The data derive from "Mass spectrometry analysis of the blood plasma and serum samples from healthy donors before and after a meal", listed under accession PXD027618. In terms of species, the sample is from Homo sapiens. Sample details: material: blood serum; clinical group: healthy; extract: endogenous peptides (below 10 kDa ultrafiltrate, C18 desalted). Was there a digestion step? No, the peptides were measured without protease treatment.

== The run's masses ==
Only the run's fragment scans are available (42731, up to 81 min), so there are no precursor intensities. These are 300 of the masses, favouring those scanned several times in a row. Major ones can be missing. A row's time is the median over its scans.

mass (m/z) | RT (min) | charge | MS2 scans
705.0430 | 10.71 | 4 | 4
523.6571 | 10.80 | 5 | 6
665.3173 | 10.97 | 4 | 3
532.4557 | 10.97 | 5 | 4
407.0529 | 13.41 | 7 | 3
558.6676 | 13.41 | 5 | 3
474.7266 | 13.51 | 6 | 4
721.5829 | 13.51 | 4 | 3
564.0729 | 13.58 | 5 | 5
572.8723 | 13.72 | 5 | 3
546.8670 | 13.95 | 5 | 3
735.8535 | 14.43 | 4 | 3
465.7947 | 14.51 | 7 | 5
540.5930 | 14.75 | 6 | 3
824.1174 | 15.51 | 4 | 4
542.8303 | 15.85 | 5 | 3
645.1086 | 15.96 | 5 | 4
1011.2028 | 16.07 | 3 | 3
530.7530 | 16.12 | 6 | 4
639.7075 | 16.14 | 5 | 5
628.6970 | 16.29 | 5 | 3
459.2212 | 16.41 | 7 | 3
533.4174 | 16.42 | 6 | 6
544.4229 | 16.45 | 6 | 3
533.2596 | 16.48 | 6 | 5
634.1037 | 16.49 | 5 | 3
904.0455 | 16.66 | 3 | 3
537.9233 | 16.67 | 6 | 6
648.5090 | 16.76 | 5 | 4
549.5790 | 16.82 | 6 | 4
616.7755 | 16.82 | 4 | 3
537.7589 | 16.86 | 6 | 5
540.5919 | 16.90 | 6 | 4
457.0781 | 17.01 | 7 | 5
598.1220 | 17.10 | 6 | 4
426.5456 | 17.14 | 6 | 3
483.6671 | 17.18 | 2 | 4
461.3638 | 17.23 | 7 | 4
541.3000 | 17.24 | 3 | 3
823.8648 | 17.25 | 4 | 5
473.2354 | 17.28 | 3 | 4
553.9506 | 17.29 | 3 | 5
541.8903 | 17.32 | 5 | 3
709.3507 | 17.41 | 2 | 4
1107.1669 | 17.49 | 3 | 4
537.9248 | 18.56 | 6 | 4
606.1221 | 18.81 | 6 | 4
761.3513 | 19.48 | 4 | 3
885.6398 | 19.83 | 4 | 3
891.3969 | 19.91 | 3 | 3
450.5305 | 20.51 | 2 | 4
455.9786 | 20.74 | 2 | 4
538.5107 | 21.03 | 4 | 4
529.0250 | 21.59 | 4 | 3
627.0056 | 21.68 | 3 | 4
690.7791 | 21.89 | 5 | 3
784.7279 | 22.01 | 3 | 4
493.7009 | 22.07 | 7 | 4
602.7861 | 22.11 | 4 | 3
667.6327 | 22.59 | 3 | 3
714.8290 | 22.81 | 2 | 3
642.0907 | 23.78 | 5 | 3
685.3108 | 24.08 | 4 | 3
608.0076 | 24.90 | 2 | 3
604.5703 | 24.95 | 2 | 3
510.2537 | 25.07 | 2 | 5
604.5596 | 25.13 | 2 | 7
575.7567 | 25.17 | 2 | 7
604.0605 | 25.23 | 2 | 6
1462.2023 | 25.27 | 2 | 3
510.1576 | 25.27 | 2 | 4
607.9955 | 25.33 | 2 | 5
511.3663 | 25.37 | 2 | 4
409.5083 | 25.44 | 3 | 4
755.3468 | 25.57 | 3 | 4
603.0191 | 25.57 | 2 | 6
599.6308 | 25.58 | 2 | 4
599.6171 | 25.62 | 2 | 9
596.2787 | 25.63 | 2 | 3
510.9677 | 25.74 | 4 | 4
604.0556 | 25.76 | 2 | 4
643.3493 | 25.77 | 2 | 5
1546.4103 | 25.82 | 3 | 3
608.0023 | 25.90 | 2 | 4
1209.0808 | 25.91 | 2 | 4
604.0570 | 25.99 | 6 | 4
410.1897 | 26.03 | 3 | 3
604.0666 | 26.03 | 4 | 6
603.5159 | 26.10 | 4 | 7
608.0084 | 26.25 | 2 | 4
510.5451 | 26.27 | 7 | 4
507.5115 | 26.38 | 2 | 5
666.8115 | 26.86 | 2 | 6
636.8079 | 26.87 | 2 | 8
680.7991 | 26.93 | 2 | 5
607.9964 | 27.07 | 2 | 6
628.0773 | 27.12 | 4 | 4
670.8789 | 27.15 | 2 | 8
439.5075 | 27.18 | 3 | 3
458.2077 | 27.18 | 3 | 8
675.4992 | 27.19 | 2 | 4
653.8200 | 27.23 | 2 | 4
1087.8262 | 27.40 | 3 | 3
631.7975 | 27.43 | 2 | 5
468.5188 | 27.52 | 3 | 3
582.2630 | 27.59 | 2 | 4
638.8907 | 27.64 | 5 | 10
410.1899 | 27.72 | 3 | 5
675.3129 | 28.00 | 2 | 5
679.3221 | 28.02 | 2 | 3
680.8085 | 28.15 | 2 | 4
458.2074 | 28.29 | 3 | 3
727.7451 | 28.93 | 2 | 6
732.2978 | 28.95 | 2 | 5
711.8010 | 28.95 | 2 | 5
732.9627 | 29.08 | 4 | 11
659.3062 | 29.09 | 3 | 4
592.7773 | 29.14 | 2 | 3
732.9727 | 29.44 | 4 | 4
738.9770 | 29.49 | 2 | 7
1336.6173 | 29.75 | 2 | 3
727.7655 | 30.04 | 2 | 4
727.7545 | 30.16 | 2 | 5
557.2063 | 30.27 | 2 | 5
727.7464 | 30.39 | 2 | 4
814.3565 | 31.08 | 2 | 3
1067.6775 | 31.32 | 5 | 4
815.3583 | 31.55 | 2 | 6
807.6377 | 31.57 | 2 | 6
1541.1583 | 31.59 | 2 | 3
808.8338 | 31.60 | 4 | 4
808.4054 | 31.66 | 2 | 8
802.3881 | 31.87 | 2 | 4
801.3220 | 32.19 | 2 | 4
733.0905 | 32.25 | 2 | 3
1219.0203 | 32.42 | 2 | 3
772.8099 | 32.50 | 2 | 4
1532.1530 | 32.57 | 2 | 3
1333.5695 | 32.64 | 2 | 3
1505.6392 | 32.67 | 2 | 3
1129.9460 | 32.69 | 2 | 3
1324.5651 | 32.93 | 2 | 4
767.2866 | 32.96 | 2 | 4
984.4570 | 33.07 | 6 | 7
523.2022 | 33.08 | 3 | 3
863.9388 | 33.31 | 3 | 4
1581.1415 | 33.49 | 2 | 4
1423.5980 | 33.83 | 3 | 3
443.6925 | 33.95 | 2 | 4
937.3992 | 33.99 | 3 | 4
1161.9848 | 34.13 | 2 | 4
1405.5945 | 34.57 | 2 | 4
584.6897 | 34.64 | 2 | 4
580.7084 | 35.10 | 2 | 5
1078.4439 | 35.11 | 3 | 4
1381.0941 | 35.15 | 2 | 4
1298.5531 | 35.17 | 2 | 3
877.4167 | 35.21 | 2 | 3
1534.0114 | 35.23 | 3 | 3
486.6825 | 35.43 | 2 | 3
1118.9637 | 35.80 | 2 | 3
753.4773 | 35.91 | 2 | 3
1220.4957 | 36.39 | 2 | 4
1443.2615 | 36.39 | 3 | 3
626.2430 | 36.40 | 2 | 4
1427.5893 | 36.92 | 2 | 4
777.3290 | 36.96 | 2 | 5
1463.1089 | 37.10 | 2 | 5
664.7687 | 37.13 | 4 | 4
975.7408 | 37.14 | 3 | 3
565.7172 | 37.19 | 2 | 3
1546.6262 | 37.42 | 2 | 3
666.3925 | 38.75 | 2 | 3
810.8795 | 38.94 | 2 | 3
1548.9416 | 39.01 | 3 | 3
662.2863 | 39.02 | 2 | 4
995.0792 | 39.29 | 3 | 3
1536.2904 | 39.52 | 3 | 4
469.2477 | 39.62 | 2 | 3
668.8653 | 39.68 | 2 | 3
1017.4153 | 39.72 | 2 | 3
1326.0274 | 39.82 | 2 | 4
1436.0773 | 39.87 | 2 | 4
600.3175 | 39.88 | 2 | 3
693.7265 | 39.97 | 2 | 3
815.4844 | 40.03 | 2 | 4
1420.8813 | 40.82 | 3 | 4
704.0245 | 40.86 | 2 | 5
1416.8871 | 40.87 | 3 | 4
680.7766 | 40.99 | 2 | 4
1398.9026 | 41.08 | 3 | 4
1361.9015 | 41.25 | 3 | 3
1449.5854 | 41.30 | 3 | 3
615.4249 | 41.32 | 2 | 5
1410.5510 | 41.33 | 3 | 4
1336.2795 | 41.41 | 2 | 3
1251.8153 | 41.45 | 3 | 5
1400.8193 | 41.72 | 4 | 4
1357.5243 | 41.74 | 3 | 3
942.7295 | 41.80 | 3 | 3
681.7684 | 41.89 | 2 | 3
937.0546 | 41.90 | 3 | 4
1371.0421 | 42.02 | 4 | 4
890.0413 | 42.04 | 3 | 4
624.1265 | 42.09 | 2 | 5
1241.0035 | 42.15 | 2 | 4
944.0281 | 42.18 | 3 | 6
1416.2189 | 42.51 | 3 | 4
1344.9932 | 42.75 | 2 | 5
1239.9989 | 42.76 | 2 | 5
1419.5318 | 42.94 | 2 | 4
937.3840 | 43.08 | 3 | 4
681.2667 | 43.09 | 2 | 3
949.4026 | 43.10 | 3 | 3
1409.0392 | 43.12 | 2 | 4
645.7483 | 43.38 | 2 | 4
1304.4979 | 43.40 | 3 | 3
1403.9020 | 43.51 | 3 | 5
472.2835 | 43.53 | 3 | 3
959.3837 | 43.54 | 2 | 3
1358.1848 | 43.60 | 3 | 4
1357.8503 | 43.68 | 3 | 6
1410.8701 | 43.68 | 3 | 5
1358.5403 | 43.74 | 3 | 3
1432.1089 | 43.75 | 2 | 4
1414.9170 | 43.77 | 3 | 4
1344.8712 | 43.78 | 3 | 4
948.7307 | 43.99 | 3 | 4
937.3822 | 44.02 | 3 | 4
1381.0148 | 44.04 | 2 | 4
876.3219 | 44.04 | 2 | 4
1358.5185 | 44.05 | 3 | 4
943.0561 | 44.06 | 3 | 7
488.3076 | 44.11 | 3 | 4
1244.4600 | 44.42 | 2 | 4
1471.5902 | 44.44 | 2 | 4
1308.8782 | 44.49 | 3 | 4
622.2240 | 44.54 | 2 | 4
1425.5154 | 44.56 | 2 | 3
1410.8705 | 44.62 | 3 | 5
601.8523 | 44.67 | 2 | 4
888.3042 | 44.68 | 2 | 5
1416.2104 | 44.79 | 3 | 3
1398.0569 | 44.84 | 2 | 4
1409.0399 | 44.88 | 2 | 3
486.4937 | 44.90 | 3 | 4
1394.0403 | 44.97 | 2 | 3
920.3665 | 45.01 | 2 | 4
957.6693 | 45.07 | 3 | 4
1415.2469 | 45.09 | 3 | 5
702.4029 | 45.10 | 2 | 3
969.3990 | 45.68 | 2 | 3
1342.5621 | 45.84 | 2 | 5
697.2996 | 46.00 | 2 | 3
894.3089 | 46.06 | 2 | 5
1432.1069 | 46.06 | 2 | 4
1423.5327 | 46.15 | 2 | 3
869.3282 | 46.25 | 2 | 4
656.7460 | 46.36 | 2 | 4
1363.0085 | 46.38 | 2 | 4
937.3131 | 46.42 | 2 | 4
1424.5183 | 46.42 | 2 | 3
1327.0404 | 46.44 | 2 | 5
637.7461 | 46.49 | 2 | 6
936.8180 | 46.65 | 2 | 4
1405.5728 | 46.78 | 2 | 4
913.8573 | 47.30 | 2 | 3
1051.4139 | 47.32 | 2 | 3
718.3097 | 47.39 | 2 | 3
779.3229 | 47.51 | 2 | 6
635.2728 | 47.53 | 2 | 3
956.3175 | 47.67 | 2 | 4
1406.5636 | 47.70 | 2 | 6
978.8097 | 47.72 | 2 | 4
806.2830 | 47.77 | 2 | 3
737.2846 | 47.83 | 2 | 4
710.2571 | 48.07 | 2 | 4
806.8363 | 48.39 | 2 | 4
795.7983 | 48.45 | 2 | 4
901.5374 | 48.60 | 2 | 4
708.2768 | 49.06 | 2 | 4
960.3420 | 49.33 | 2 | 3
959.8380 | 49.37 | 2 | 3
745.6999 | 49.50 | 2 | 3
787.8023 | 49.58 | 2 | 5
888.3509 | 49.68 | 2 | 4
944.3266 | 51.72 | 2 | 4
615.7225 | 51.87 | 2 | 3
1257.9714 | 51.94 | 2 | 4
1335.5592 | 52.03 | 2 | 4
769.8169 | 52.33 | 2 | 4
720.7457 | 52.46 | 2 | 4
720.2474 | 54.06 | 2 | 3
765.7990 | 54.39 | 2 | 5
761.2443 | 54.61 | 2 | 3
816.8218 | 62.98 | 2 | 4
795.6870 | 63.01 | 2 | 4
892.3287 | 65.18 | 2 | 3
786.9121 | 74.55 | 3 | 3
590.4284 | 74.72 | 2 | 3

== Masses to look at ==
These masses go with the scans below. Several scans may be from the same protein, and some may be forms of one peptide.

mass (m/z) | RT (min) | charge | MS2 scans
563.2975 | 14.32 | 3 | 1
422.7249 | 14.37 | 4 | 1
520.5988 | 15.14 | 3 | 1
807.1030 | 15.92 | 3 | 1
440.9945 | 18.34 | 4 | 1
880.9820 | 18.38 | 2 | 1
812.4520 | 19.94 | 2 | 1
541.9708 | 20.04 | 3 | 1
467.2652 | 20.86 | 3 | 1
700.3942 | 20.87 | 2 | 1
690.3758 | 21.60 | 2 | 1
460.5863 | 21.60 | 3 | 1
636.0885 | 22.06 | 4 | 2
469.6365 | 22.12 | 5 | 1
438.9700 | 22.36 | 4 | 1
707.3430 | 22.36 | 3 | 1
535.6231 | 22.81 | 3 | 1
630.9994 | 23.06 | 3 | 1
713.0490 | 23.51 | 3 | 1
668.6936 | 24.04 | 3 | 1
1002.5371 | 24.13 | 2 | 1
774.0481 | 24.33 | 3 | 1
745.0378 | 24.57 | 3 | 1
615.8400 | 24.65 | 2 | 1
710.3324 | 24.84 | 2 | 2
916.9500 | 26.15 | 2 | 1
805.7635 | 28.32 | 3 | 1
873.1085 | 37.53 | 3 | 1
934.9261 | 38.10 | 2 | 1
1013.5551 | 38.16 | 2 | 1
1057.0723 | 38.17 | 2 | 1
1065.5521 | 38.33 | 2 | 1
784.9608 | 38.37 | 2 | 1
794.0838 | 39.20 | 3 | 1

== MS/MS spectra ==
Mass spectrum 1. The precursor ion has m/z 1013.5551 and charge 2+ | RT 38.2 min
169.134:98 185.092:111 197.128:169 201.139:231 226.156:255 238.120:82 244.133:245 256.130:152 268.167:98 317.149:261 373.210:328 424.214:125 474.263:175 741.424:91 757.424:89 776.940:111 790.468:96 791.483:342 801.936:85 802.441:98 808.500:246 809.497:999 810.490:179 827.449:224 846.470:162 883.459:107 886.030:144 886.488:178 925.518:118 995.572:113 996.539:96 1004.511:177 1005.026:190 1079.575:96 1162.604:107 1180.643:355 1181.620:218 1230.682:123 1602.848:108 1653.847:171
Candidate sequences:
* SPAPAPKFSPVTPKFTPVAS, probability 0.99
Source protein: Zyxin (ZYX, Q15942)
Fragment assignments:
* 1180.643 = b12
* 373.210 = y4
* 827.449 = b16++
* 1005.026 = prec-NH3++
* 474.263 = y5
* 846.470 = y8
* 256.130 = b3
* 424.214 = b5
* 1230.682 = y12
* 925.518 = b18++
* 185.092 = b2
* 776.940 = b15++
* 883.459 = b9
* 1162.604 = b12-H2O
* 268.167 = internal PVA
* 802.441 = y15++ 13C
* 1079.575 = b11
* 801.936 = y15++
* 238.120 = b3-H2O

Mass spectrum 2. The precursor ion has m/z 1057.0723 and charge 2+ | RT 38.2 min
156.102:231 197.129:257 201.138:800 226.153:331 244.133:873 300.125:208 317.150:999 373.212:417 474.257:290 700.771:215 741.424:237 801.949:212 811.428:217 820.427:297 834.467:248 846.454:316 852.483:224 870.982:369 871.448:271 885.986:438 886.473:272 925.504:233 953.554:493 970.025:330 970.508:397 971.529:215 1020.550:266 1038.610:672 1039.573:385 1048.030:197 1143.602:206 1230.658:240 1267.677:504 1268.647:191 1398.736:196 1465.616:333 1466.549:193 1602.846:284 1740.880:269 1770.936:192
Compared with scan 1, the neutral mass is about 87.03 Da heavier. Shared peaks include scan 1's y4, y5, y12 and y15++. Moved by the same mass, divided by the ion's charge: scan 1's b9 to 970.508 (b10 here), b12 to 1267.677 (b13 here), b16++ to 870.982 (b17++ here).
Candidate sequences:
* SSPAPAPKFSPVTPKFTPVAS, probability 0.90
Source protein: Zyxin (ZYX, Q15942)
Fragment assignments:
* 244.133 = a3
* 1267.677 = b13
* 885.986 = y17++
* 373.212 = y4
* 970.508 = b10
* 870.982 = b17++
* 970.025 = y19++
* 474.257 = y5
* 1230.658 = y12
* 811.428 = b16-H2O++
* 801.949 = y15++

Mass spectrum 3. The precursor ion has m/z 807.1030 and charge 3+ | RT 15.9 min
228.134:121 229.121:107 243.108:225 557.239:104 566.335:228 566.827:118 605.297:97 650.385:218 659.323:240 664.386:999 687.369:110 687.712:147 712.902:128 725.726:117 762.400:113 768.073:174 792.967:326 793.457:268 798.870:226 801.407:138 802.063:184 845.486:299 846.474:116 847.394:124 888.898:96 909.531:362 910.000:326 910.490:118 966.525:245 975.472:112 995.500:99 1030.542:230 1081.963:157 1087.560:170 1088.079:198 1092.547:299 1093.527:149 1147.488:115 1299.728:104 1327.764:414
Candidate sequences:
* KPRVQEKQHPVPPPAQNQNQV, probability 0.90
Source protein: Zyxin (ZYX, Q15942)
Fragment assignments:
* 664.386 = b11++
* 1327.764 = b11
* 1092.547 = y10
* 845.486 = b15++
* 966.525 = b17++
* 1030.542 = b18++
* 712.902 = b12++
* 228.134 = y2-H2O
* 229.121 = y2-NH3
* 995.500 = y9

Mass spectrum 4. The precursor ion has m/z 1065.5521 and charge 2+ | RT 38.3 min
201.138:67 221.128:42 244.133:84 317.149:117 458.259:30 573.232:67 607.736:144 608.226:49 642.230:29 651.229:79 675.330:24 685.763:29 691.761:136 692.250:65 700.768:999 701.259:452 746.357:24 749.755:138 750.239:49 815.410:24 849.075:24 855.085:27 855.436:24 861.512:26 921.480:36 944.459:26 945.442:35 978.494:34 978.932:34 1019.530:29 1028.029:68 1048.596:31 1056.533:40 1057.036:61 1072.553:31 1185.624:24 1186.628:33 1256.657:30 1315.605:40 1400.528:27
Candidate sequences:
* KTIDDLEEKLAQAKEENVG, probability 0.99
Source protein: Tropomyosin alpha-4 chain (TPM4, P67936)
Fragment assignments:
* 1028.029 = b18++
* 1057.036 = prec-NH3++
* 1056.533 = prec-H2O++
* 921.480 = b16++
* 945.442 = y9
* 978.494 = b17++
* 1186.628 = y11
* 1072.553 = b9
* 1256.657 = b11
* 458.259 = b4
* 1019.530 = b18-NH3++
* 944.459 = b8
* 675.330 = y6
* 815.410 = b7
* 1185.624 = b10
* 746.357 = y7

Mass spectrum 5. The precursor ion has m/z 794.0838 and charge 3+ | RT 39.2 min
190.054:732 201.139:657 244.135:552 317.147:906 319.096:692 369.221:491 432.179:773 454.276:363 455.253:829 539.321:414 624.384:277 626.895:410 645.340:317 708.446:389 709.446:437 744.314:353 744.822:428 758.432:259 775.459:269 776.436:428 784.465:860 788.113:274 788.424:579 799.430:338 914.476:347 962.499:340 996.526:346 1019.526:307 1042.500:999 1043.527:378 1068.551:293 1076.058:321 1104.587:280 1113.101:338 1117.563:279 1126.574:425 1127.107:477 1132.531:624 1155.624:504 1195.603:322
Candidate sequences:
* KTIDDLEEKLAQAKEENVGLH, probability 0.90
Source protein: Tropomyosin alpha-4 chain (TPM4, P67936)
Fragment assignments:
* 788.424 = prec-NH3+++
* 1126.574 = y20++
* 996.526 = y9
* 1113.101 = b20++
* 1195.603 = y11
* 1076.058 = y19++
* 1019.526 = y18++
* 1104.587 = b20-NH3++
* 1117.563 = y20-H2O++

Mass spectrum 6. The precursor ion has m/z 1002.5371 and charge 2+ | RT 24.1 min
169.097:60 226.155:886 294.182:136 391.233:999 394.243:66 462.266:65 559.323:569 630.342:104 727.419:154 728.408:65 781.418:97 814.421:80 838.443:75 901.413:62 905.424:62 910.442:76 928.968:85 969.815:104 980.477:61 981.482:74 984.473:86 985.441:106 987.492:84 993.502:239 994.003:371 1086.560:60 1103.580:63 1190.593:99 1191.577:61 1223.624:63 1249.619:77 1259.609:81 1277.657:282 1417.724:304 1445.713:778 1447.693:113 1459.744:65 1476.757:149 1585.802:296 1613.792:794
Candidate sequences:
* LANTQPRGPPASSPAPAPKF, probability 0.90
Source protein: Zyxin (ZYX, Q15942)
Fragment assignments:
* 391.233 = y3
* 1445.713 = b15
* 559.323 = y5
* 994.003 = prec-NH3++
* 1277.657 = b13
* 727.419 = y7
* 1476.757 = y15
* 294.182 = y2
* 781.418 = b7
* 838.443 = b8
* 394.243 = internal PAPK
* 1459.744 = y15-NH3
* 462.266 = y4
* 1223.624 = y13
* 1103.580 = b11
* 1086.560 = b11-NH3

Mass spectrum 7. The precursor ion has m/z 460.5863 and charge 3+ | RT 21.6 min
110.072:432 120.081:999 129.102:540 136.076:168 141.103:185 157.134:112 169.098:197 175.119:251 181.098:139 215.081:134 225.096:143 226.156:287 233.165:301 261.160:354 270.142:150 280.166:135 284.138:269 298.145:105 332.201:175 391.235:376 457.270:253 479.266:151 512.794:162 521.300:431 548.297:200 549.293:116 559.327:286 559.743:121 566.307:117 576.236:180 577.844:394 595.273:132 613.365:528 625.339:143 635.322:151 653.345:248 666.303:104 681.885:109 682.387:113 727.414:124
Against scan 6, the neutral mass is about 624.32 Da lighter. Shared peaks include scan 6's y3, y5 and y7. Shifted by that mass: scan 6's b11 to 479.266 (b5 here), b13 to 653.345 (b7 here).
Candidate sequences:
* RGPPASSPAPAPKF, probability 0.90
Source protein: Zyxin (ZYX, Q15942)
Fragment assignments:
* 120.081 = immonium F
* 391.235 = y3
* 559.327 = y5
* 653.345 = b7
* 548.297 = b6-H2O
* 635.322 = b7-H2O
* 479.266 = b5
* 625.339 = a7
* 280.166 = y5++
* 727.414 = y7
* 566.307 = b6

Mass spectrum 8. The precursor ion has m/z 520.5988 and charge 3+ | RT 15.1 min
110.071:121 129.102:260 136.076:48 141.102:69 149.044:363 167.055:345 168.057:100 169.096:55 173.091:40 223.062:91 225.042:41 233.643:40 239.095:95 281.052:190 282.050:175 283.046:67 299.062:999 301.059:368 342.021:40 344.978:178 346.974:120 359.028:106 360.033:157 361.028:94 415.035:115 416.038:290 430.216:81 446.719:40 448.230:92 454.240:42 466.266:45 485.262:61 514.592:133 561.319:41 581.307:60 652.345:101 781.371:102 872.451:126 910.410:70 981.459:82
Candidate sequences:
* EAKHIAEEADRKY, probability 0.99
Source protein: Tropomyosin alpha-4 chain (TPM4, P67936) (or a close relative)
Fragment assignments:
* 514.592 = prec-H2O+++
* 110.071 = immonium H
* 781.371 = y6
* 652.345 = y5
* 448.230 = b4-H2O
* 981.459 = y8
* 910.410 = y7
* 581.307 = y4
* 136.076 = immonium Y
* 561.319 = b5-H2O
* 233.643 = y3++
* 446.719 = y7-H2O++
* 173.091 = a2

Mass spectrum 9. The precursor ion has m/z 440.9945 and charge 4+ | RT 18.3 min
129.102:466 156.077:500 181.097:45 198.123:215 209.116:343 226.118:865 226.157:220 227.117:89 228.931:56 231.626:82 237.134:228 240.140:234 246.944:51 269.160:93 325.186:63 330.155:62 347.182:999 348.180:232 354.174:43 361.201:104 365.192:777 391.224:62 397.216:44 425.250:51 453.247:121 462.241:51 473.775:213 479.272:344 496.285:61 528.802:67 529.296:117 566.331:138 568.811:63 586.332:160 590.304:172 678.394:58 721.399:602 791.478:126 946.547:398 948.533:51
Candidate sequences:
* HVQPQPQPKPQVQLH, probability 0.99
Source protein: Zyxin (ZYX, Q15942)
Fragment assignments:
* 347.182 = b3-H2O
* 226.118 = internal QP
* 365.192 = b3
* 721.399 = y6
* 156.077 = y1
* 946.547 = y8
* 237.134 = b2
* 198.123 = internal QP-CO
* 473.775 = y8++
* 590.304 = b5
* 586.332 = y10++
* 566.331 = internal PQVQL
* 453.247 = internal VQPQ
* 529.296 = y9-NH3++
* 361.201 = y6++
* 269.160 = y2
* 231.626 = b4++
* 325.186 = internal VQP
* 391.224 = y10+++
* 496.285 = y4
* 678.394 = internal PKPQVQ
* 425.250 = y7++
* 462.241 = b4
* 397.216 = y3
* 354.174 = internal QPQ

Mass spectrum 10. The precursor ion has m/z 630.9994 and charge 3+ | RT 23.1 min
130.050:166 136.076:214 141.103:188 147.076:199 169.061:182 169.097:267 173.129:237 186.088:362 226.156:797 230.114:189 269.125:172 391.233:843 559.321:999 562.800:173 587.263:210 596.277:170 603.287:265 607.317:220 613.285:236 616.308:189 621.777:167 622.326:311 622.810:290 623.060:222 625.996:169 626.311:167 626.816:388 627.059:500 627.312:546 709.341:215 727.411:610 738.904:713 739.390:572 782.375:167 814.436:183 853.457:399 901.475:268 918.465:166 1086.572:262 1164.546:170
Against scan 6, the neutral mass is about 113.08 Da lighter. The peaks in common include scan 6's y3, y5 and y7.
Candidate sequences:
* ANTQPRGPPASSPAPAPKF, probability 0.90
Source protein: Zyxin (ZYX, Q15942)
Fragment assignments:
* 559.321 = y5
* 391.233 = y3
* 738.904 = y15++
* 727.411 = y7
* 853.457 = y17++
* 186.088 = b2
* 622.810 = b13-NH3++
* 901.475 = y9
* 607.317 = y18+++
* 814.436 = y8
* 169.061 = b2-NH3
* 269.125 = b3-H2O

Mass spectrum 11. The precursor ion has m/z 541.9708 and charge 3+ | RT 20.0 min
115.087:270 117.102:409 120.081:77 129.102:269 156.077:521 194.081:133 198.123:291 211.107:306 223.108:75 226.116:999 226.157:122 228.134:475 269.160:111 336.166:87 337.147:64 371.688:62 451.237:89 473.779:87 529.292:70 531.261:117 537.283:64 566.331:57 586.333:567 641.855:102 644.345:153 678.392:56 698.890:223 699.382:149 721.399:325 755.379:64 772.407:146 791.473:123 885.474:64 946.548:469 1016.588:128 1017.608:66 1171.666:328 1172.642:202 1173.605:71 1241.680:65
Against scan 9, this peptide measures about 137.06 Da lighter. Recurring here: that scan's y1, y2, y6, y8, y8++ and y10++. Shifted by that mass: that scan's b3 to 228.134 (b2 here).
Candidate sequences:
* VQPQPQPKPQVQLH, probability 0.90
Source protein: Zyxin (ZYX, Q15942)
Fragment assignments:
* 586.333 = y10++
* 156.077 = y1
* 228.134 = b2
* 946.548 = y8
* 1171.666 = y10
* 721.399 = y6
* 211.107 = b2-NH3
* 698.890 = y12++
* 226.157 = internal PK
* 269.160 = y2
* 641.855 = y11-NH3++
* 473.779 = y8++
* 529.292 = y9-NH3++
* 566.331 = internal PQVQL
* 678.392 = internal PKPQVQ

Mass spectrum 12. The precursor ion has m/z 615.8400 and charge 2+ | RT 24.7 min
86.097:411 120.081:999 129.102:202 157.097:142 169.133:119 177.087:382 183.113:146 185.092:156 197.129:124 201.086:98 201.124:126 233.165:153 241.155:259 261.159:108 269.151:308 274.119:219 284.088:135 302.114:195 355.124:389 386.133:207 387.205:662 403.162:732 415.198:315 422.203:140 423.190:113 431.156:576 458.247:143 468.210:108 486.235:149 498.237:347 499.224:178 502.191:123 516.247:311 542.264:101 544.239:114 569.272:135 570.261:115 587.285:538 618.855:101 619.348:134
Candidate sequences:
* SPVTPKFTPVAS, probability 0.60
Source protein: Zyxin (ZYX, Q15942), if the peptide is right
Fragment assignments:
* 120.081 = immonium F
* 177.087 = y2
* 185.092 = b2
* 157.097 = a2

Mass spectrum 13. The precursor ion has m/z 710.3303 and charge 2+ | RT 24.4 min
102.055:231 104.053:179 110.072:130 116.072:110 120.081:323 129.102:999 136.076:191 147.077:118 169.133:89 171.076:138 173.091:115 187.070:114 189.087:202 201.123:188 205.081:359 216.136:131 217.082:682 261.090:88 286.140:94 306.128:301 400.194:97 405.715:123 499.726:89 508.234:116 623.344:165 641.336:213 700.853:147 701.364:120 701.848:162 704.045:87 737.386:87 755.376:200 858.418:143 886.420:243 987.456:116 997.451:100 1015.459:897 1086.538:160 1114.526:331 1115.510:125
Candidate sequences:
* ENRLQNMEVTDA, probability 0.99
Source protein: Serine--tRNA ligase, cytoplasmic (SARS1, P49591)
Fragment assignments:
* 1015.459 = b8
* 217.082 = internal TD
* 205.081 = y2
* 1114.526 = b9
* 306.128 = y3
* 886.420 = b7
* 102.055 = a1
* 641.336 = b5
* 189.087 = internal TD-CO
* 755.376 = b6
* 201.123 = internal VT
* 104.053 = immonium M
* 1086.538 = a9
* 858.418 = a7
* 508.234 = b8++
* 187.070 = y2-H2O
* 997.451 = b8-H2O
* 400.194 = b3
* 499.726 = b8-NH3++
* 261.090 = internal ME

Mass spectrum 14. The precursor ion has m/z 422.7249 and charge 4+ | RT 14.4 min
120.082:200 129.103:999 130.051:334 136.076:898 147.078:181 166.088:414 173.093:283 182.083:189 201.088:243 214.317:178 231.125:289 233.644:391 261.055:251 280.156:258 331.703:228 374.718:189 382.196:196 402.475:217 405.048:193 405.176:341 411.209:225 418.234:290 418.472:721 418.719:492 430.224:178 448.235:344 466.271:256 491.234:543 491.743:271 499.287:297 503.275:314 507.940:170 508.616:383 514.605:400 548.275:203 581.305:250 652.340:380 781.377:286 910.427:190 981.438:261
Against scan 8, the neutral mass is about 128.10 Da heavier. The peaks in common include scan 8's y3++, y4, y5, y6 and y7.
Candidate sequences:
* KEAKHIAEEADRKY, probability 0.99
Source protein: Tropomyosin alpha-4 chain (TPM4, P67936) (or a close relative)
Fragment assignments:
* 136.076 = immonium Y
* 418.472 = prec-NH3++++
* 491.234 = y8++
* 418.719 = prec-NH3++++ 13C
* 233.644 = y3++
* 652.340 = y5
* 781.377 = y6
* 466.271 = y3
* 581.305 = y4
* 411.209 = y10+++
* 382.196 = y6-H2O++
* 910.427 = y7
* 182.083 = y1
* 147.078 = y2-NH3++

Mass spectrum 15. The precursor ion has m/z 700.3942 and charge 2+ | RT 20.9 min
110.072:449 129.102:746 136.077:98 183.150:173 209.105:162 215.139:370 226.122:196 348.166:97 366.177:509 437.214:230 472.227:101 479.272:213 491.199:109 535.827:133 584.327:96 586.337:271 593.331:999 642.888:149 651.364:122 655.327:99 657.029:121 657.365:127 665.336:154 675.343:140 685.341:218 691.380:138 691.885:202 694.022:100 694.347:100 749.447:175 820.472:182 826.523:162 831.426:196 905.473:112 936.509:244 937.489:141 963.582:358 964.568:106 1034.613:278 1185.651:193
Candidate sequences:
* DLHAHKLRVDPV, probability 0.99
Source protein: Hemoglobin subunit alpha (HBA1, P69905) (or a close relative)
Fragment assignments:
* 593.331 = b10++
* 366.177 = b3
* 110.072 = immonium H
* 215.139 = y2
* 963.582 = y8
* 1034.613 = y9
* 586.337 = y10++
* 437.214 = b4
* 685.341 = b6-NH3
* 691.885 = prec-NH3++
* 1185.651 = b10
* 826.523 = y7
* 209.105 = internal HA
* 642.888 = y11++
* 691.380 = prec-H2O++
* 348.166 = b3-H2O
* 584.327 = b10-H2O++

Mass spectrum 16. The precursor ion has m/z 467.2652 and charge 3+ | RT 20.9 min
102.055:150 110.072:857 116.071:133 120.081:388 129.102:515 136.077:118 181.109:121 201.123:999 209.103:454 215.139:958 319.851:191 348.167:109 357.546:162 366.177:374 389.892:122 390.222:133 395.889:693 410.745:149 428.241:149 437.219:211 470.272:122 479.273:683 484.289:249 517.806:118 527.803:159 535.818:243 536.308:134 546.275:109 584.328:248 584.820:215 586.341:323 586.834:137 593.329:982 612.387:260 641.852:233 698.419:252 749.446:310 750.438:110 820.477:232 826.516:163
The same neutral mass as scan 15, in a different charge state and at about the same time. The peaks in common include that scan's b3, b4, b10++, y2, y7 and y10++.
Candidate sequences:
* DLHAHKLRVDPV, probability 0.99
Source protein: Hemoglobin subunit alpha (HBA1, P69905) (or a close relative)
Fragment assignments:
* 201.123 = a2
* 593.329 = b10++
* 215.139 = y2
* 110.072 = immonium H
* 209.103 = internal HA
* 366.177 = b3
* 586.341 = y10++
* 698.419 = y6
* 484.289 = internal LRVD
* 584.328 = b10-H2O++
* 535.818 = b9++
* 641.852 = b11++
* 584.820 = b10-NH3++
* 437.219 = b4
* 826.516 = y7
* 181.109 = internal HA-CO
* 517.806 = y9++
* 348.167 = b3-H2O

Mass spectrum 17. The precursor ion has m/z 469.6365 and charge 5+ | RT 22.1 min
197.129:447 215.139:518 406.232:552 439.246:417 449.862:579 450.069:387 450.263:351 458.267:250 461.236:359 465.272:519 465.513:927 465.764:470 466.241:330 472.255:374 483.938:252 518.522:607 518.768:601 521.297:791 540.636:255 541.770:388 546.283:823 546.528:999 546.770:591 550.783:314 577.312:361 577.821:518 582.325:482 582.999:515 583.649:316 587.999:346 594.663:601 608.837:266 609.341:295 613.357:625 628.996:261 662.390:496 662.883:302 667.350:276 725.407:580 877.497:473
Candidate sequences: none found

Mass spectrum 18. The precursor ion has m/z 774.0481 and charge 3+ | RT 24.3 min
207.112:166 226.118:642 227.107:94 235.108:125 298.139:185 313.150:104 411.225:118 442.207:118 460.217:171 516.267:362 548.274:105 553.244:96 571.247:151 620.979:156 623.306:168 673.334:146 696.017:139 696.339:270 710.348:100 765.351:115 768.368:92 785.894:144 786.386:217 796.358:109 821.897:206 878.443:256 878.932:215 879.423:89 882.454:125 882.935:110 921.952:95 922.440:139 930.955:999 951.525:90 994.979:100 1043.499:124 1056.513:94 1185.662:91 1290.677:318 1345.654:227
Candidate sequences:
* FSPGAPGGSGSQPNQKLGHPEALS, probability 0.90
Source protein: Zyxin (ZYX, Q15942)
Fragment assignments:
* 930.955 = y19++
* 226.118 = internal QP
* 516.267 = y5
* 1290.677 = y12
* 298.139 = internal PEA
* 460.217 = b5
* 207.112 = a2
* 696.017 = y22+++
* 922.440 = y19-NH3++
* 235.108 = b2
* 882.454 = y18++
* 1043.499 = y22++
* 411.225 = internal PEAL
* 442.207 = b5-H2O
* 313.150 = internal SQP
* 994.979 = y21++
* 710.348 = y7
* 921.952 = y19-H2O++
* 768.368 = prec-NH3+++
* 951.525 = y9

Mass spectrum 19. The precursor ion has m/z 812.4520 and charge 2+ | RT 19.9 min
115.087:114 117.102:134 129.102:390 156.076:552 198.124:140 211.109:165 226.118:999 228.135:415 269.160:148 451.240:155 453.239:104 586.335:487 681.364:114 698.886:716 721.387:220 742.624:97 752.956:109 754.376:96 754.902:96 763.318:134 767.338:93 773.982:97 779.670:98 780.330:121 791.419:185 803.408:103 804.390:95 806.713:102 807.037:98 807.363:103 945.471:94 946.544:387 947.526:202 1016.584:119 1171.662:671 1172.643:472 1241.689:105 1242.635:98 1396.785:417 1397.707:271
The same neutral mass as scan 11, at another charge and at about the same time. Recurring here: that scan's b2, y1, y2, y6, y8, y10, y10++ and y12++.
Candidate sequences:
* VQPQPQPKPQVQLH, probability 0.90
Source protein: Zyxin (ZYX, Q15942)
Fragment assignments:
* 226.118 = internal QP
* 698.886 = y12++
* 1171.662 = y10
* 156.076 = y1
* 586.335 = y10++
* 1396.785 = y12
* 228.135 = b2
* 946.544 = y8
* 721.387 = y6
* 211.109 = b2-NH3
* 269.160 = y2
* 198.124 = internal QP-CO
* 453.239 = b4

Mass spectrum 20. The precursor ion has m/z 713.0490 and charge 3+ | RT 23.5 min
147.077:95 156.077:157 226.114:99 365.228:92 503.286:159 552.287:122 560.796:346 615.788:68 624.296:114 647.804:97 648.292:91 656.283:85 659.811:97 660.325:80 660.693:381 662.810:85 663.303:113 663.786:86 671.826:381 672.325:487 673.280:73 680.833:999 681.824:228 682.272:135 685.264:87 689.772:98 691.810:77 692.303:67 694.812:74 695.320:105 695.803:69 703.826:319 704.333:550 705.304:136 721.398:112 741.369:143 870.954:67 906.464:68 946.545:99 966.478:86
Against scan 9, this peptide measures about 376.18 Da heavier. Shared peaks include that scan's y1, y6 and y8. Shifted by that mass: that scan's b3 to 741.369 (b6 here), b5 to 966.478 (b8 here).
Candidate sequences:
* TQFHVQPQPQPKPQVQLH, probability 0.90
Source protein: Zyxin (ZYX, Q15942)
Fragment assignments:
* 156.077 = y1
* 741.369 = b6
* 721.398 = y6
* 946.545 = y8
* 966.478 = b8
* 870.954 = b15++

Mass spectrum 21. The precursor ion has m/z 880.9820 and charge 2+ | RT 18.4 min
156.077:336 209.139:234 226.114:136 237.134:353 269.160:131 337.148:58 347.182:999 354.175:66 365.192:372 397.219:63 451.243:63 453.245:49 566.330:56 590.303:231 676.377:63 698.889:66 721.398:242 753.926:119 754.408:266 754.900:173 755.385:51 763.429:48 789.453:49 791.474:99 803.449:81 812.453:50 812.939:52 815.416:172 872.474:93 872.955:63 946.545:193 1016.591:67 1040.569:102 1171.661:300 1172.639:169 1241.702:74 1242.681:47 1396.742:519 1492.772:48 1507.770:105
Same neutral mass as scan 9, at another charge and at about the same time. Recurring here: scan 9's b2, b3, b5, y1, y2, y3, y6 and y8.
Candidate sequences:
* HVQPQPQPKPQVQLH, probability 0.99
Source protein: Zyxin (ZYX, Q15942)
Fragment assignments:
* 347.182 = b3-H2O
* 365.192 = b3
* 237.134 = b2
* 156.077 = y1
* 1171.661 = y10
* 754.408 = y13-NH3++
* 721.398 = y6
* 209.139 = a2
* 590.303 = b5
* 946.545 = y8
* 815.416 = b7
* 269.160 = y2
* 1040.569 = b9
* 872.474 = prec-NH3++
* 803.449 = b14++
* 354.175 = internal QPQ
* 698.889 = y12++
* 397.219 = y3
* 676.377 = internal PQPQPK
* 566.330 = internal PQVQL
* 812.453 = y14++
* 453.245 = internal VQPQ

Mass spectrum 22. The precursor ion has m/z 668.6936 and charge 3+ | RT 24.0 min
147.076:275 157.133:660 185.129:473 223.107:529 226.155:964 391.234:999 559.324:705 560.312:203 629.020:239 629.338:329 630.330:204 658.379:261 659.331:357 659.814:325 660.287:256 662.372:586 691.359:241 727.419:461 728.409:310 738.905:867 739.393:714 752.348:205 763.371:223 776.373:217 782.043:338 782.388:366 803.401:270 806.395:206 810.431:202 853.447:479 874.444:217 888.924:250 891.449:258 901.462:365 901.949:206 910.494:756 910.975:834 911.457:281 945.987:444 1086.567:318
Same neutral mass as scan 6, at another charge and at about the same time. Shared peaks include scan 6's y3, y5 and y7.
Candidate sequences:
* LANTQPRGPPASSPAPAPKF, probability 0.90
Source protein: Zyxin (ZYX, Q15942)
Fragment assignments:
* 391.234 = y3
* 226.155 = internal PK
* 738.905 = y15++
* 910.975 = b19-H2O++
* 910.494 = y18++
* 559.324 = y5
* 157.133 = a2
* 853.447 = y17++
* 185.129 = b2
* 727.419 = y7
* 945.987 = y19++
* 901.462 = y9
* 1086.567 = b11-NH3
* 901.949 = y18-NH3++
* 630.330 = b13-H2O++

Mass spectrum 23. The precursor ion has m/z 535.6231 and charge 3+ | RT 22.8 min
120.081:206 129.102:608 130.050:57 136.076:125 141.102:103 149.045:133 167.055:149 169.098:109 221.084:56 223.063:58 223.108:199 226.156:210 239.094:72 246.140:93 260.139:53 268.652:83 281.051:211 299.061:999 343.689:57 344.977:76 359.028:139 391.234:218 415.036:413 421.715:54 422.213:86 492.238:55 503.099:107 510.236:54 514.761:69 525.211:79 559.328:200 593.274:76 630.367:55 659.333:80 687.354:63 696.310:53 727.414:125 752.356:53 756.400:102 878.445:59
Against scan 7, this peptide measures about 225.11 Da heavier. Shared peaks include that scan's y3, y5 and y7. Moved by the same mass: that scan's b7 to 878.445 (b9 here).
Candidate sequences:
* QPRGPPASSPAPAPKF, probability 0.90
Source protein: Zyxin (ZYX, Q15942)
Fragment assignments:
* 391.234 = y3
* 120.081 = immonium F
* 559.328 = y5
* 727.414 = y7
* 422.213 = b4-NH3
* 268.652 = b5++
* 514.761 = b11-H2O++
* 687.354 = b7-NH3
* 878.445 = b9
* 343.689 = b7-H2O++
* 630.367 = y6
* 260.139 = b5-NH3++

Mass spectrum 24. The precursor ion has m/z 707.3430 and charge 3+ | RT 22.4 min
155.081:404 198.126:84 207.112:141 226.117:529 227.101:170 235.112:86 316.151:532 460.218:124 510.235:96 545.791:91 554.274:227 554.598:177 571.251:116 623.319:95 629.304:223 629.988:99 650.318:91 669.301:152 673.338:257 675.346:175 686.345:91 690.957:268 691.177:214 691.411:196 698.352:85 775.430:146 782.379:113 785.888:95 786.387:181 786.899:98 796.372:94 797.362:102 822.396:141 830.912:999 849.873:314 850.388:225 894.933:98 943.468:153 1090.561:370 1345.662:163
Compared with scan 18, the neutral mass is about 200.12 Da lighter. Shared peaks include scan 18's b2 and b5. Moved by the same mass, divided by the ion's charge: scan 18's y5 to 316.151 (y3 here), y7 to 510.235 (y5 here), y12 to 1090.561 (y10 here), y18++ to 782.379 (y16++ here), y19++ to 830.912 (y17++ here).
Candidate sequences:
* FSPGAPGGSGSQPNQKLGHPEA, probability 0.90
Source protein: Zyxin (ZYX, Q15942)
Fragment assignments:
* 830.912 = y17++
* 316.151 = y3
* 155.081 = internal PG
* 1090.561 = y10
* 673.338 = y13-NH3++
* 1345.662 = y13-NH3
* 943.468 = y20++
* 207.112 = a2
* 822.396 = y17-NH3++
* 460.218 = b5
* 782.379 = y16++
* 797.362 = b10-H2O
* 894.933 = y19++
* 510.235 = y5
* 623.319 = y6
* 545.791 = y10++
* 235.112 = b2

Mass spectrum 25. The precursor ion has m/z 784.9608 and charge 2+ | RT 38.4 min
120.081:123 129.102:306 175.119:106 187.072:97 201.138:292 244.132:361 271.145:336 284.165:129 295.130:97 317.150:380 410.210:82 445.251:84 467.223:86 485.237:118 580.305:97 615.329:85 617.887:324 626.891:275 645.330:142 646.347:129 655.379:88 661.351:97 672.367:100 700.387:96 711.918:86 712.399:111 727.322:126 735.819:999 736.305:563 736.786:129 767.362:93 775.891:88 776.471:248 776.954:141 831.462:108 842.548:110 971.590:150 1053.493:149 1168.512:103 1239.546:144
Candidate sequences:
* [+42.0106]-AGLNSLEAVKRKIQ, probability 0.90
Source protein: Tropomyosin alpha-4 chain (TPM4, P67936)
Fragment assignments:
* 971.590 = y8
* 284.165 = b3
* 485.237 = b5
* 842.548 = y7
* 580.305 = b6-H2O
* 655.379 = b12++
* 467.223 = b5-H2O
* 711.918 = b13++

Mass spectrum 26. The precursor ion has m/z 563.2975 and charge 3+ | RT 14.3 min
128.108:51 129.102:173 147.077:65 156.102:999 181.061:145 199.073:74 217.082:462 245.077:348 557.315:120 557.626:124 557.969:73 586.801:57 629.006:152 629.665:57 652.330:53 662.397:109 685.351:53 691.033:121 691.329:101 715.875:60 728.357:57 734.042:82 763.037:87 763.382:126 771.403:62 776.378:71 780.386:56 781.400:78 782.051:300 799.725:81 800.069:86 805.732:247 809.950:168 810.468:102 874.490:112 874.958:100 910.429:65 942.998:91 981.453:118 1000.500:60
Compared with scan 8, this peptide measures about 128.10 Da heavier. Recurring here: scan 8's y5, y7 and y8.
Candidate sequences:
* KEAKHIAEEADRKY, probability 0.90
Source protein: Tropomyosin alpha-4 chain (TPM4, P67936) (or a close relative)
Fragment assignments:
* 763.382 = y6-H2O
* 557.626 = prec-NH3+++
* 981.453 = y8
* 147.077 = y2-NH3++
* 910.429 = y7
* 771.403 = y13-H2O++
* 715.875 = y12++
* 780.386 = y13++
* 652.330 = y5

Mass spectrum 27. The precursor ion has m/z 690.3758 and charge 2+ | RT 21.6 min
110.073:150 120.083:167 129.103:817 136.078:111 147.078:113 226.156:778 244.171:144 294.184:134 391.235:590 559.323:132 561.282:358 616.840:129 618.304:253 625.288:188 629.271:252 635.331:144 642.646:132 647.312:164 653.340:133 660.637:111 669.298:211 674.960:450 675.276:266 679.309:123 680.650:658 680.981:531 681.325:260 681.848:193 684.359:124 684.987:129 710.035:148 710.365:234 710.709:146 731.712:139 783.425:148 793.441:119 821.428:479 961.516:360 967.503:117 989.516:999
The same neutral mass as scan 7, in a different charge state and at about the same time. Recurring here: that scan's b7, y3 and y5.
Candidate sequences:
* RGPPASSPAPAPKF, probability 0.90
Source protein: Zyxin (ZYX, Q15942)
Fragment assignments:
* 989.516 = b11
* 391.235 = y3
* 821.428 = b9
* 120.083 = immonium F
* 635.331 = b7-H2O
* 294.184 = y2
* 653.340 = b7
* 559.323 = y5

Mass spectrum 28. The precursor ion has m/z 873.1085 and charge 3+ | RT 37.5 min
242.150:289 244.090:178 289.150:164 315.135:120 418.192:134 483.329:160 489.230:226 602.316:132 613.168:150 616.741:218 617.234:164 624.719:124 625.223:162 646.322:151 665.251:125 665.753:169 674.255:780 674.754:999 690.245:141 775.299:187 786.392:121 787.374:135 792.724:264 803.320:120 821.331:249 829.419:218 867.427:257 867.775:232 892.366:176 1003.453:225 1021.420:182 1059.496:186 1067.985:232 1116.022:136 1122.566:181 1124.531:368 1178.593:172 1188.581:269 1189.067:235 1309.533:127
Candidate sequences:
* LQKLEEAEKAADESERGMKVIEN, probability 0.60
Source protein: Tropomyosin alpha-4 chain (TPM4, P67936) (or a close relative), if the peptide is right
Fragment assignments:
* 1124.531 = y20++
* 242.150 = b2
* 1188.581 = y21++
* 792.724 = y21+++
* 867.427 = prec-NH3+++
* 1067.985 = y19++
* 1003.453 = y18++
* 1059.496 = y19-NH3++
* 244.090 = y2-H2O
* 1178.593 = b21++
* 483.329 = b4
* 646.322 = y11++
* 1116.022 = y20-NH3++

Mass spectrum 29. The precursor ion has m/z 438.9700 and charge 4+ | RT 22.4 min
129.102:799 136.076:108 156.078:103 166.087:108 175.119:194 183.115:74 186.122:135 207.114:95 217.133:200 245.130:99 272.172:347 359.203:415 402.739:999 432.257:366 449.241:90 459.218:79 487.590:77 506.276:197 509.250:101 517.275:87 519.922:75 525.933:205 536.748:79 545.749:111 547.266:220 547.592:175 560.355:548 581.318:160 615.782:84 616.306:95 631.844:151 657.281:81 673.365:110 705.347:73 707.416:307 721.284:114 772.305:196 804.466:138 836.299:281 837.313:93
Candidate sequences:
* LDDM[+15.9949]TKNDPFKARVS, probability 0.99
Source protein: Zyxin (ZYX, Q15942)
Fragment assignments:
* 402.739 = y7++
* 560.355 = y5
* 432.257 = y4
* 707.416 = y6
* 547.266 = y14+++
* 581.318 = y10++
* 631.844 = y11++
* 804.466 = y7
* 517.275 = y9++
* 459.218 = internal TKND

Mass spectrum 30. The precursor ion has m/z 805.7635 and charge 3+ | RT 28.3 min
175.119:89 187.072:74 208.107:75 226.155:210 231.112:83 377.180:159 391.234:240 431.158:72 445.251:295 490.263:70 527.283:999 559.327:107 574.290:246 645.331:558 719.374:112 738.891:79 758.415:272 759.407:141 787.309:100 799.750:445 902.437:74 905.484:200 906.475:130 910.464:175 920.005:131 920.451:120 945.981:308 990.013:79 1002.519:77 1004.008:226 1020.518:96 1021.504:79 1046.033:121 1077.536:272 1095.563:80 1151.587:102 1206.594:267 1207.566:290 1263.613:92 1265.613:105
Against scan 22, the neutral mass is about 411.21 Da heavier. Recurring here: scan 22's y3, y5, y15++ and y19++.
Candidate sequences:
* QPVSLANTQPRGPPASSPAPAPKF, probability 0.90
Source protein: Zyxin (ZYX, Q15942)
Fragment assignments:
* 799.750 = prec-H2O+++
* 945.981 = y19++
* 1206.594 = y13-NH3
* 391.234 = y3
* 1004.008 = b21-H2O++
* 910.464 = y18++
* 1046.033 = y21++
* 920.451 = b19-NH3++
* 559.327 = y5
* 1095.563 = y22++
* 738.891 = y15++
* 1002.519 = y20++
* 208.107 = b2-H2O

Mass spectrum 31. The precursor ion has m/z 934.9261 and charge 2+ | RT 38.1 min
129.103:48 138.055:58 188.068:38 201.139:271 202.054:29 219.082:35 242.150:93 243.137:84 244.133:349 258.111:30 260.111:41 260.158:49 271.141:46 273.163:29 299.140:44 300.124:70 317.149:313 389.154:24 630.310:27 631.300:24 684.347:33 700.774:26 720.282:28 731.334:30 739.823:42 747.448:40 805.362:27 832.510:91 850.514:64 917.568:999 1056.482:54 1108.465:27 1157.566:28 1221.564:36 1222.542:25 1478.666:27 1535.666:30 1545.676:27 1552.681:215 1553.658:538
Candidate sequences:
* AM[+15.9949]KDEEKMEIQEMQL, probability 0.75
* AM[+15.9949]KDEEKMELQEMQL, probability 0.15
Mass alone cannot separate the I and L versions.
Source protein: Tropomyosin alpha-4 chain (TPM4, P67936) (or a close relative)
Fragment assignments for the leading candidate:
* 242.150 = y2-H2O
* 243.137 = y2-NH3
* 260.158 = y2
* 739.823 = b12++
* 1221.564 = b10
* 219.082 = b2
* 720.282 = b6
* 1108.465 = b9
* 805.362 = b13++
* 1478.666 = b12
* 631.300 = y10-NH3++

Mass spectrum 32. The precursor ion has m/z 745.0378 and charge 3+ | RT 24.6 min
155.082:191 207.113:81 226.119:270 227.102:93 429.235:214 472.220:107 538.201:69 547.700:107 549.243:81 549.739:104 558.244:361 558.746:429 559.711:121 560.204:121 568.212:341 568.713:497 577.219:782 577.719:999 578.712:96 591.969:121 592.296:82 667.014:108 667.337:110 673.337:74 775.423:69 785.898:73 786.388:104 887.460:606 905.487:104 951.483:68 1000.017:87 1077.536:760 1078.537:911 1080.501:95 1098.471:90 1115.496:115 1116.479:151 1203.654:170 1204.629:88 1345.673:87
Relative to scan 18, this peptide measures about 87.03 Da lighter. Moved by the same mass, divided by the ion's charge: that scan's y5 to 429.235 (y4 here), y12 to 1203.654 (y11 here), y19++ to 887.460 (y18++ here), y22+++ to 667.014 (y21+++ here).
Candidate sequences:
* FSPGAPGGSGSQPNQKLGHPEAL, probability 0.60
Source protein: Zyxin (ZYX, Q15942), if the peptide is right
Fragment assignments:
* 887.460 = y18++
* 429.235 = y4
* 1203.654 = y11
* 667.014 = y21+++
* 1000.017 = y21++
* 207.113 = a2
* 951.483 = b20++

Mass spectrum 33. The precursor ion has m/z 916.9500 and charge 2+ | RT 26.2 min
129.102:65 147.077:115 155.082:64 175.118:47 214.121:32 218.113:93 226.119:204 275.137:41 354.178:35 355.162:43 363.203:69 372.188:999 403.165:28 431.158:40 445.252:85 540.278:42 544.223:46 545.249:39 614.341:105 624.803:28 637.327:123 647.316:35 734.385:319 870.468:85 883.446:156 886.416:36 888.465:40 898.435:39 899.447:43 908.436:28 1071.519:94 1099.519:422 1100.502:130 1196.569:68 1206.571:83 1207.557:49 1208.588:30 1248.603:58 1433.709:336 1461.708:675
Candidate sequences:
* VNPFRPGDSEPPPAPGAQ, probability 0.99
Source protein: Zyxin (ZYX, Q15942)
Fragment assignments:
* 372.188 = y4
* 1461.708 = b14
* 1099.519 = b10
* 734.385 = y8
* 226.119 = internal APG
* 883.446 = b8
* 637.327 = y7
* 147.077 = y1
* 614.341 = b5
* 1071.519 = a10
* 218.113 = y2
* 363.203 = internal PPPA
* 1196.569 = b11
* 155.082 = internal PG
* 355.162 = y4-NH3
* 540.278 = y6
* 275.137 = y3
* 647.316 = b12++
* 354.178 = y4-H2O
* 214.121 = b2
* 908.436 = prec-NH3++

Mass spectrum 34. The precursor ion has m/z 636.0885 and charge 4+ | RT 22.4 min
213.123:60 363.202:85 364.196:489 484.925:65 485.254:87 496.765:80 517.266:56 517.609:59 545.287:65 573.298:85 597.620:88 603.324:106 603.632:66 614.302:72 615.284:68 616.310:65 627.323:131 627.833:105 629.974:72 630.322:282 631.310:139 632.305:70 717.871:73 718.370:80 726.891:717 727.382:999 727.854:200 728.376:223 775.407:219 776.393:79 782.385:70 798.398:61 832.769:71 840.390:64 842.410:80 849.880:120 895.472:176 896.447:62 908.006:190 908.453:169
Candidate sequences:
* KPKVNPFRPGDSEPPPAPGAQRAQ, probability 0.60
Source protein: Zyxin (ZYX, Q15942), if the peptide is right
Fragment assignments:
* 727.382 = y7
* 726.891 = b13++
* 364.196 = y7++
* 630.322 = y6
* 775.407 = b14++
* 895.472 = y9
* 485.254 = y4-NH3
* 363.202 = internal PPPA
* 496.765 = y10++
* 718.370 = b13-NH3++
* 717.871 = b13-H2O++
* 545.287 = y11++
* 484.925 = b13+++
* 517.266 = b14+++

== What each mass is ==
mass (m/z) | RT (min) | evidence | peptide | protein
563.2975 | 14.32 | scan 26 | KEAKHIAEEADRKY | TPM4 (or a close relative)
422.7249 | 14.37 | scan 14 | KEAKHIAEEADRKY | TPM4 (or a close relative)
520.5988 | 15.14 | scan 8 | EAKHIAEEADRKY | TPM4 (or a close relative)
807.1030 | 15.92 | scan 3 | KPRVQEKQHPVPPPAQNQNQV | ZYX
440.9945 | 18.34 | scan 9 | HVQPQPQPKPQVQLH | ZYX
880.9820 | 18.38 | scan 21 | HVQPQPQPKPQVQLH | ZYX
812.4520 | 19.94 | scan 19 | VQPQPQPKPQVQLH | ZYX
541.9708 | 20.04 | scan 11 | VQPQPQPKPQVQLH | ZYX
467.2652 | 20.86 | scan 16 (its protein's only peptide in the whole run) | DLHAHKLRVDPV | HBA1 (or a close relative) (rests on one peptide)
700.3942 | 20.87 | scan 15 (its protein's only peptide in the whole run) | DLHAHKLRVDPV | HBA1 (or a close relative) (rests on one peptide)
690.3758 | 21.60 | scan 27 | RGPPASSPAPAPKF | ZYX
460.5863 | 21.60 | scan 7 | RGPPASSPAPAPKF | ZYX
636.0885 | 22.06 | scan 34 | KPKVNPFRPGDSEPPPAPGAQRAQ (uncertain) | ZYX, if the peptide is right
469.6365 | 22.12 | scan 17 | unassigned | -
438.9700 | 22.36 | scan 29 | LDDM[+15.9949]TKNDPFKARVS | ZYX
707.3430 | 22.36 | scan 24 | FSPGAPGGSGSQPNQKLGHPEA | ZYX
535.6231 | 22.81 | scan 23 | QPRGPPASSPAPAPKF | ZYX
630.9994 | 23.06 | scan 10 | ANTQPRGPPASSPAPAPKF | ZYX
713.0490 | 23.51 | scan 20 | TQFHVQPQPQPKPQVQLH | ZYX
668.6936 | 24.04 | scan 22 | LANTQPRGPPASSPAPAPKF | ZYX
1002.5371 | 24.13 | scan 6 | LANTQPRGPPASSPAPAPKF | ZYX
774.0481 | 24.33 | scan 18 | FSPGAPGGSGSQPNQKLGHPEALS | ZYX
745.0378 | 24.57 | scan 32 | FSPGAPGGSGSQPNQKLGHPEAL (uncertain) | ZYX, if the peptide is right
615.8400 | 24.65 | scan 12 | SPVTPKFTPVAS (uncertain) | ZYX, if the peptide is right
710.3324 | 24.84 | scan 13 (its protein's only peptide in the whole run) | ENRLQNMEVTDA | SARS1 (rests on one peptide)
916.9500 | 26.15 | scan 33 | VNPFRPGDSEPPPAPGAQ | ZYX
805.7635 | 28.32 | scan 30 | QPVSLANTQPRGPPASSPAPAPKF | ZYX
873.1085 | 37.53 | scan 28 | LQKLEEAEKAADESERGMKVIEN (uncertain) | TPM4 (or a close relative), if the peptide is right
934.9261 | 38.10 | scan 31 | AM[+15.9949]KDEEKMEIQEMQL (I or L uncertain) | TPM4 (or a close relative)
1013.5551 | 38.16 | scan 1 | SPAPAPKFSPVTPKFTPVAS | ZYX
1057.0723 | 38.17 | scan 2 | SSPAPAPKFSPVTPKFTPVAS | ZYX
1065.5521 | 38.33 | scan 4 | KTIDDLEEKLAQAKEENVG | TPM4
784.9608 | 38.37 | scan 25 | [+42.0106]-AGLNSLEAVKRKIQ | TPM4
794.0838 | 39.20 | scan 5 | KTIDDLEEKLAQAKEENVGLH | TPM4

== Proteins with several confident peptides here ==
- Scans 1, 2, 3, 6, 7, 9, 10, 11, 18, 19, 20, 21, 22, 23, 24, 27, 29, 30 and 33: 15 peptides of Zyxin (ZYX, Q15942). These scans cover residues 36-53, 155-169, 220-237, 243-278, 280-303 and 322-342 of its 572 residues. Scans 12, 32 and 34 may belong here too.
- Scans 4, 5, 8, 14, 25, 26 and 31: 6 peptides of Tropomyosin alpha-4 chain (TPM4, P67936). These scans cover residues 2-15, 98-126 and 215-235 of its 248 residues. 3 of the peptides could also come from a close relative. Scan 28 may belong here too.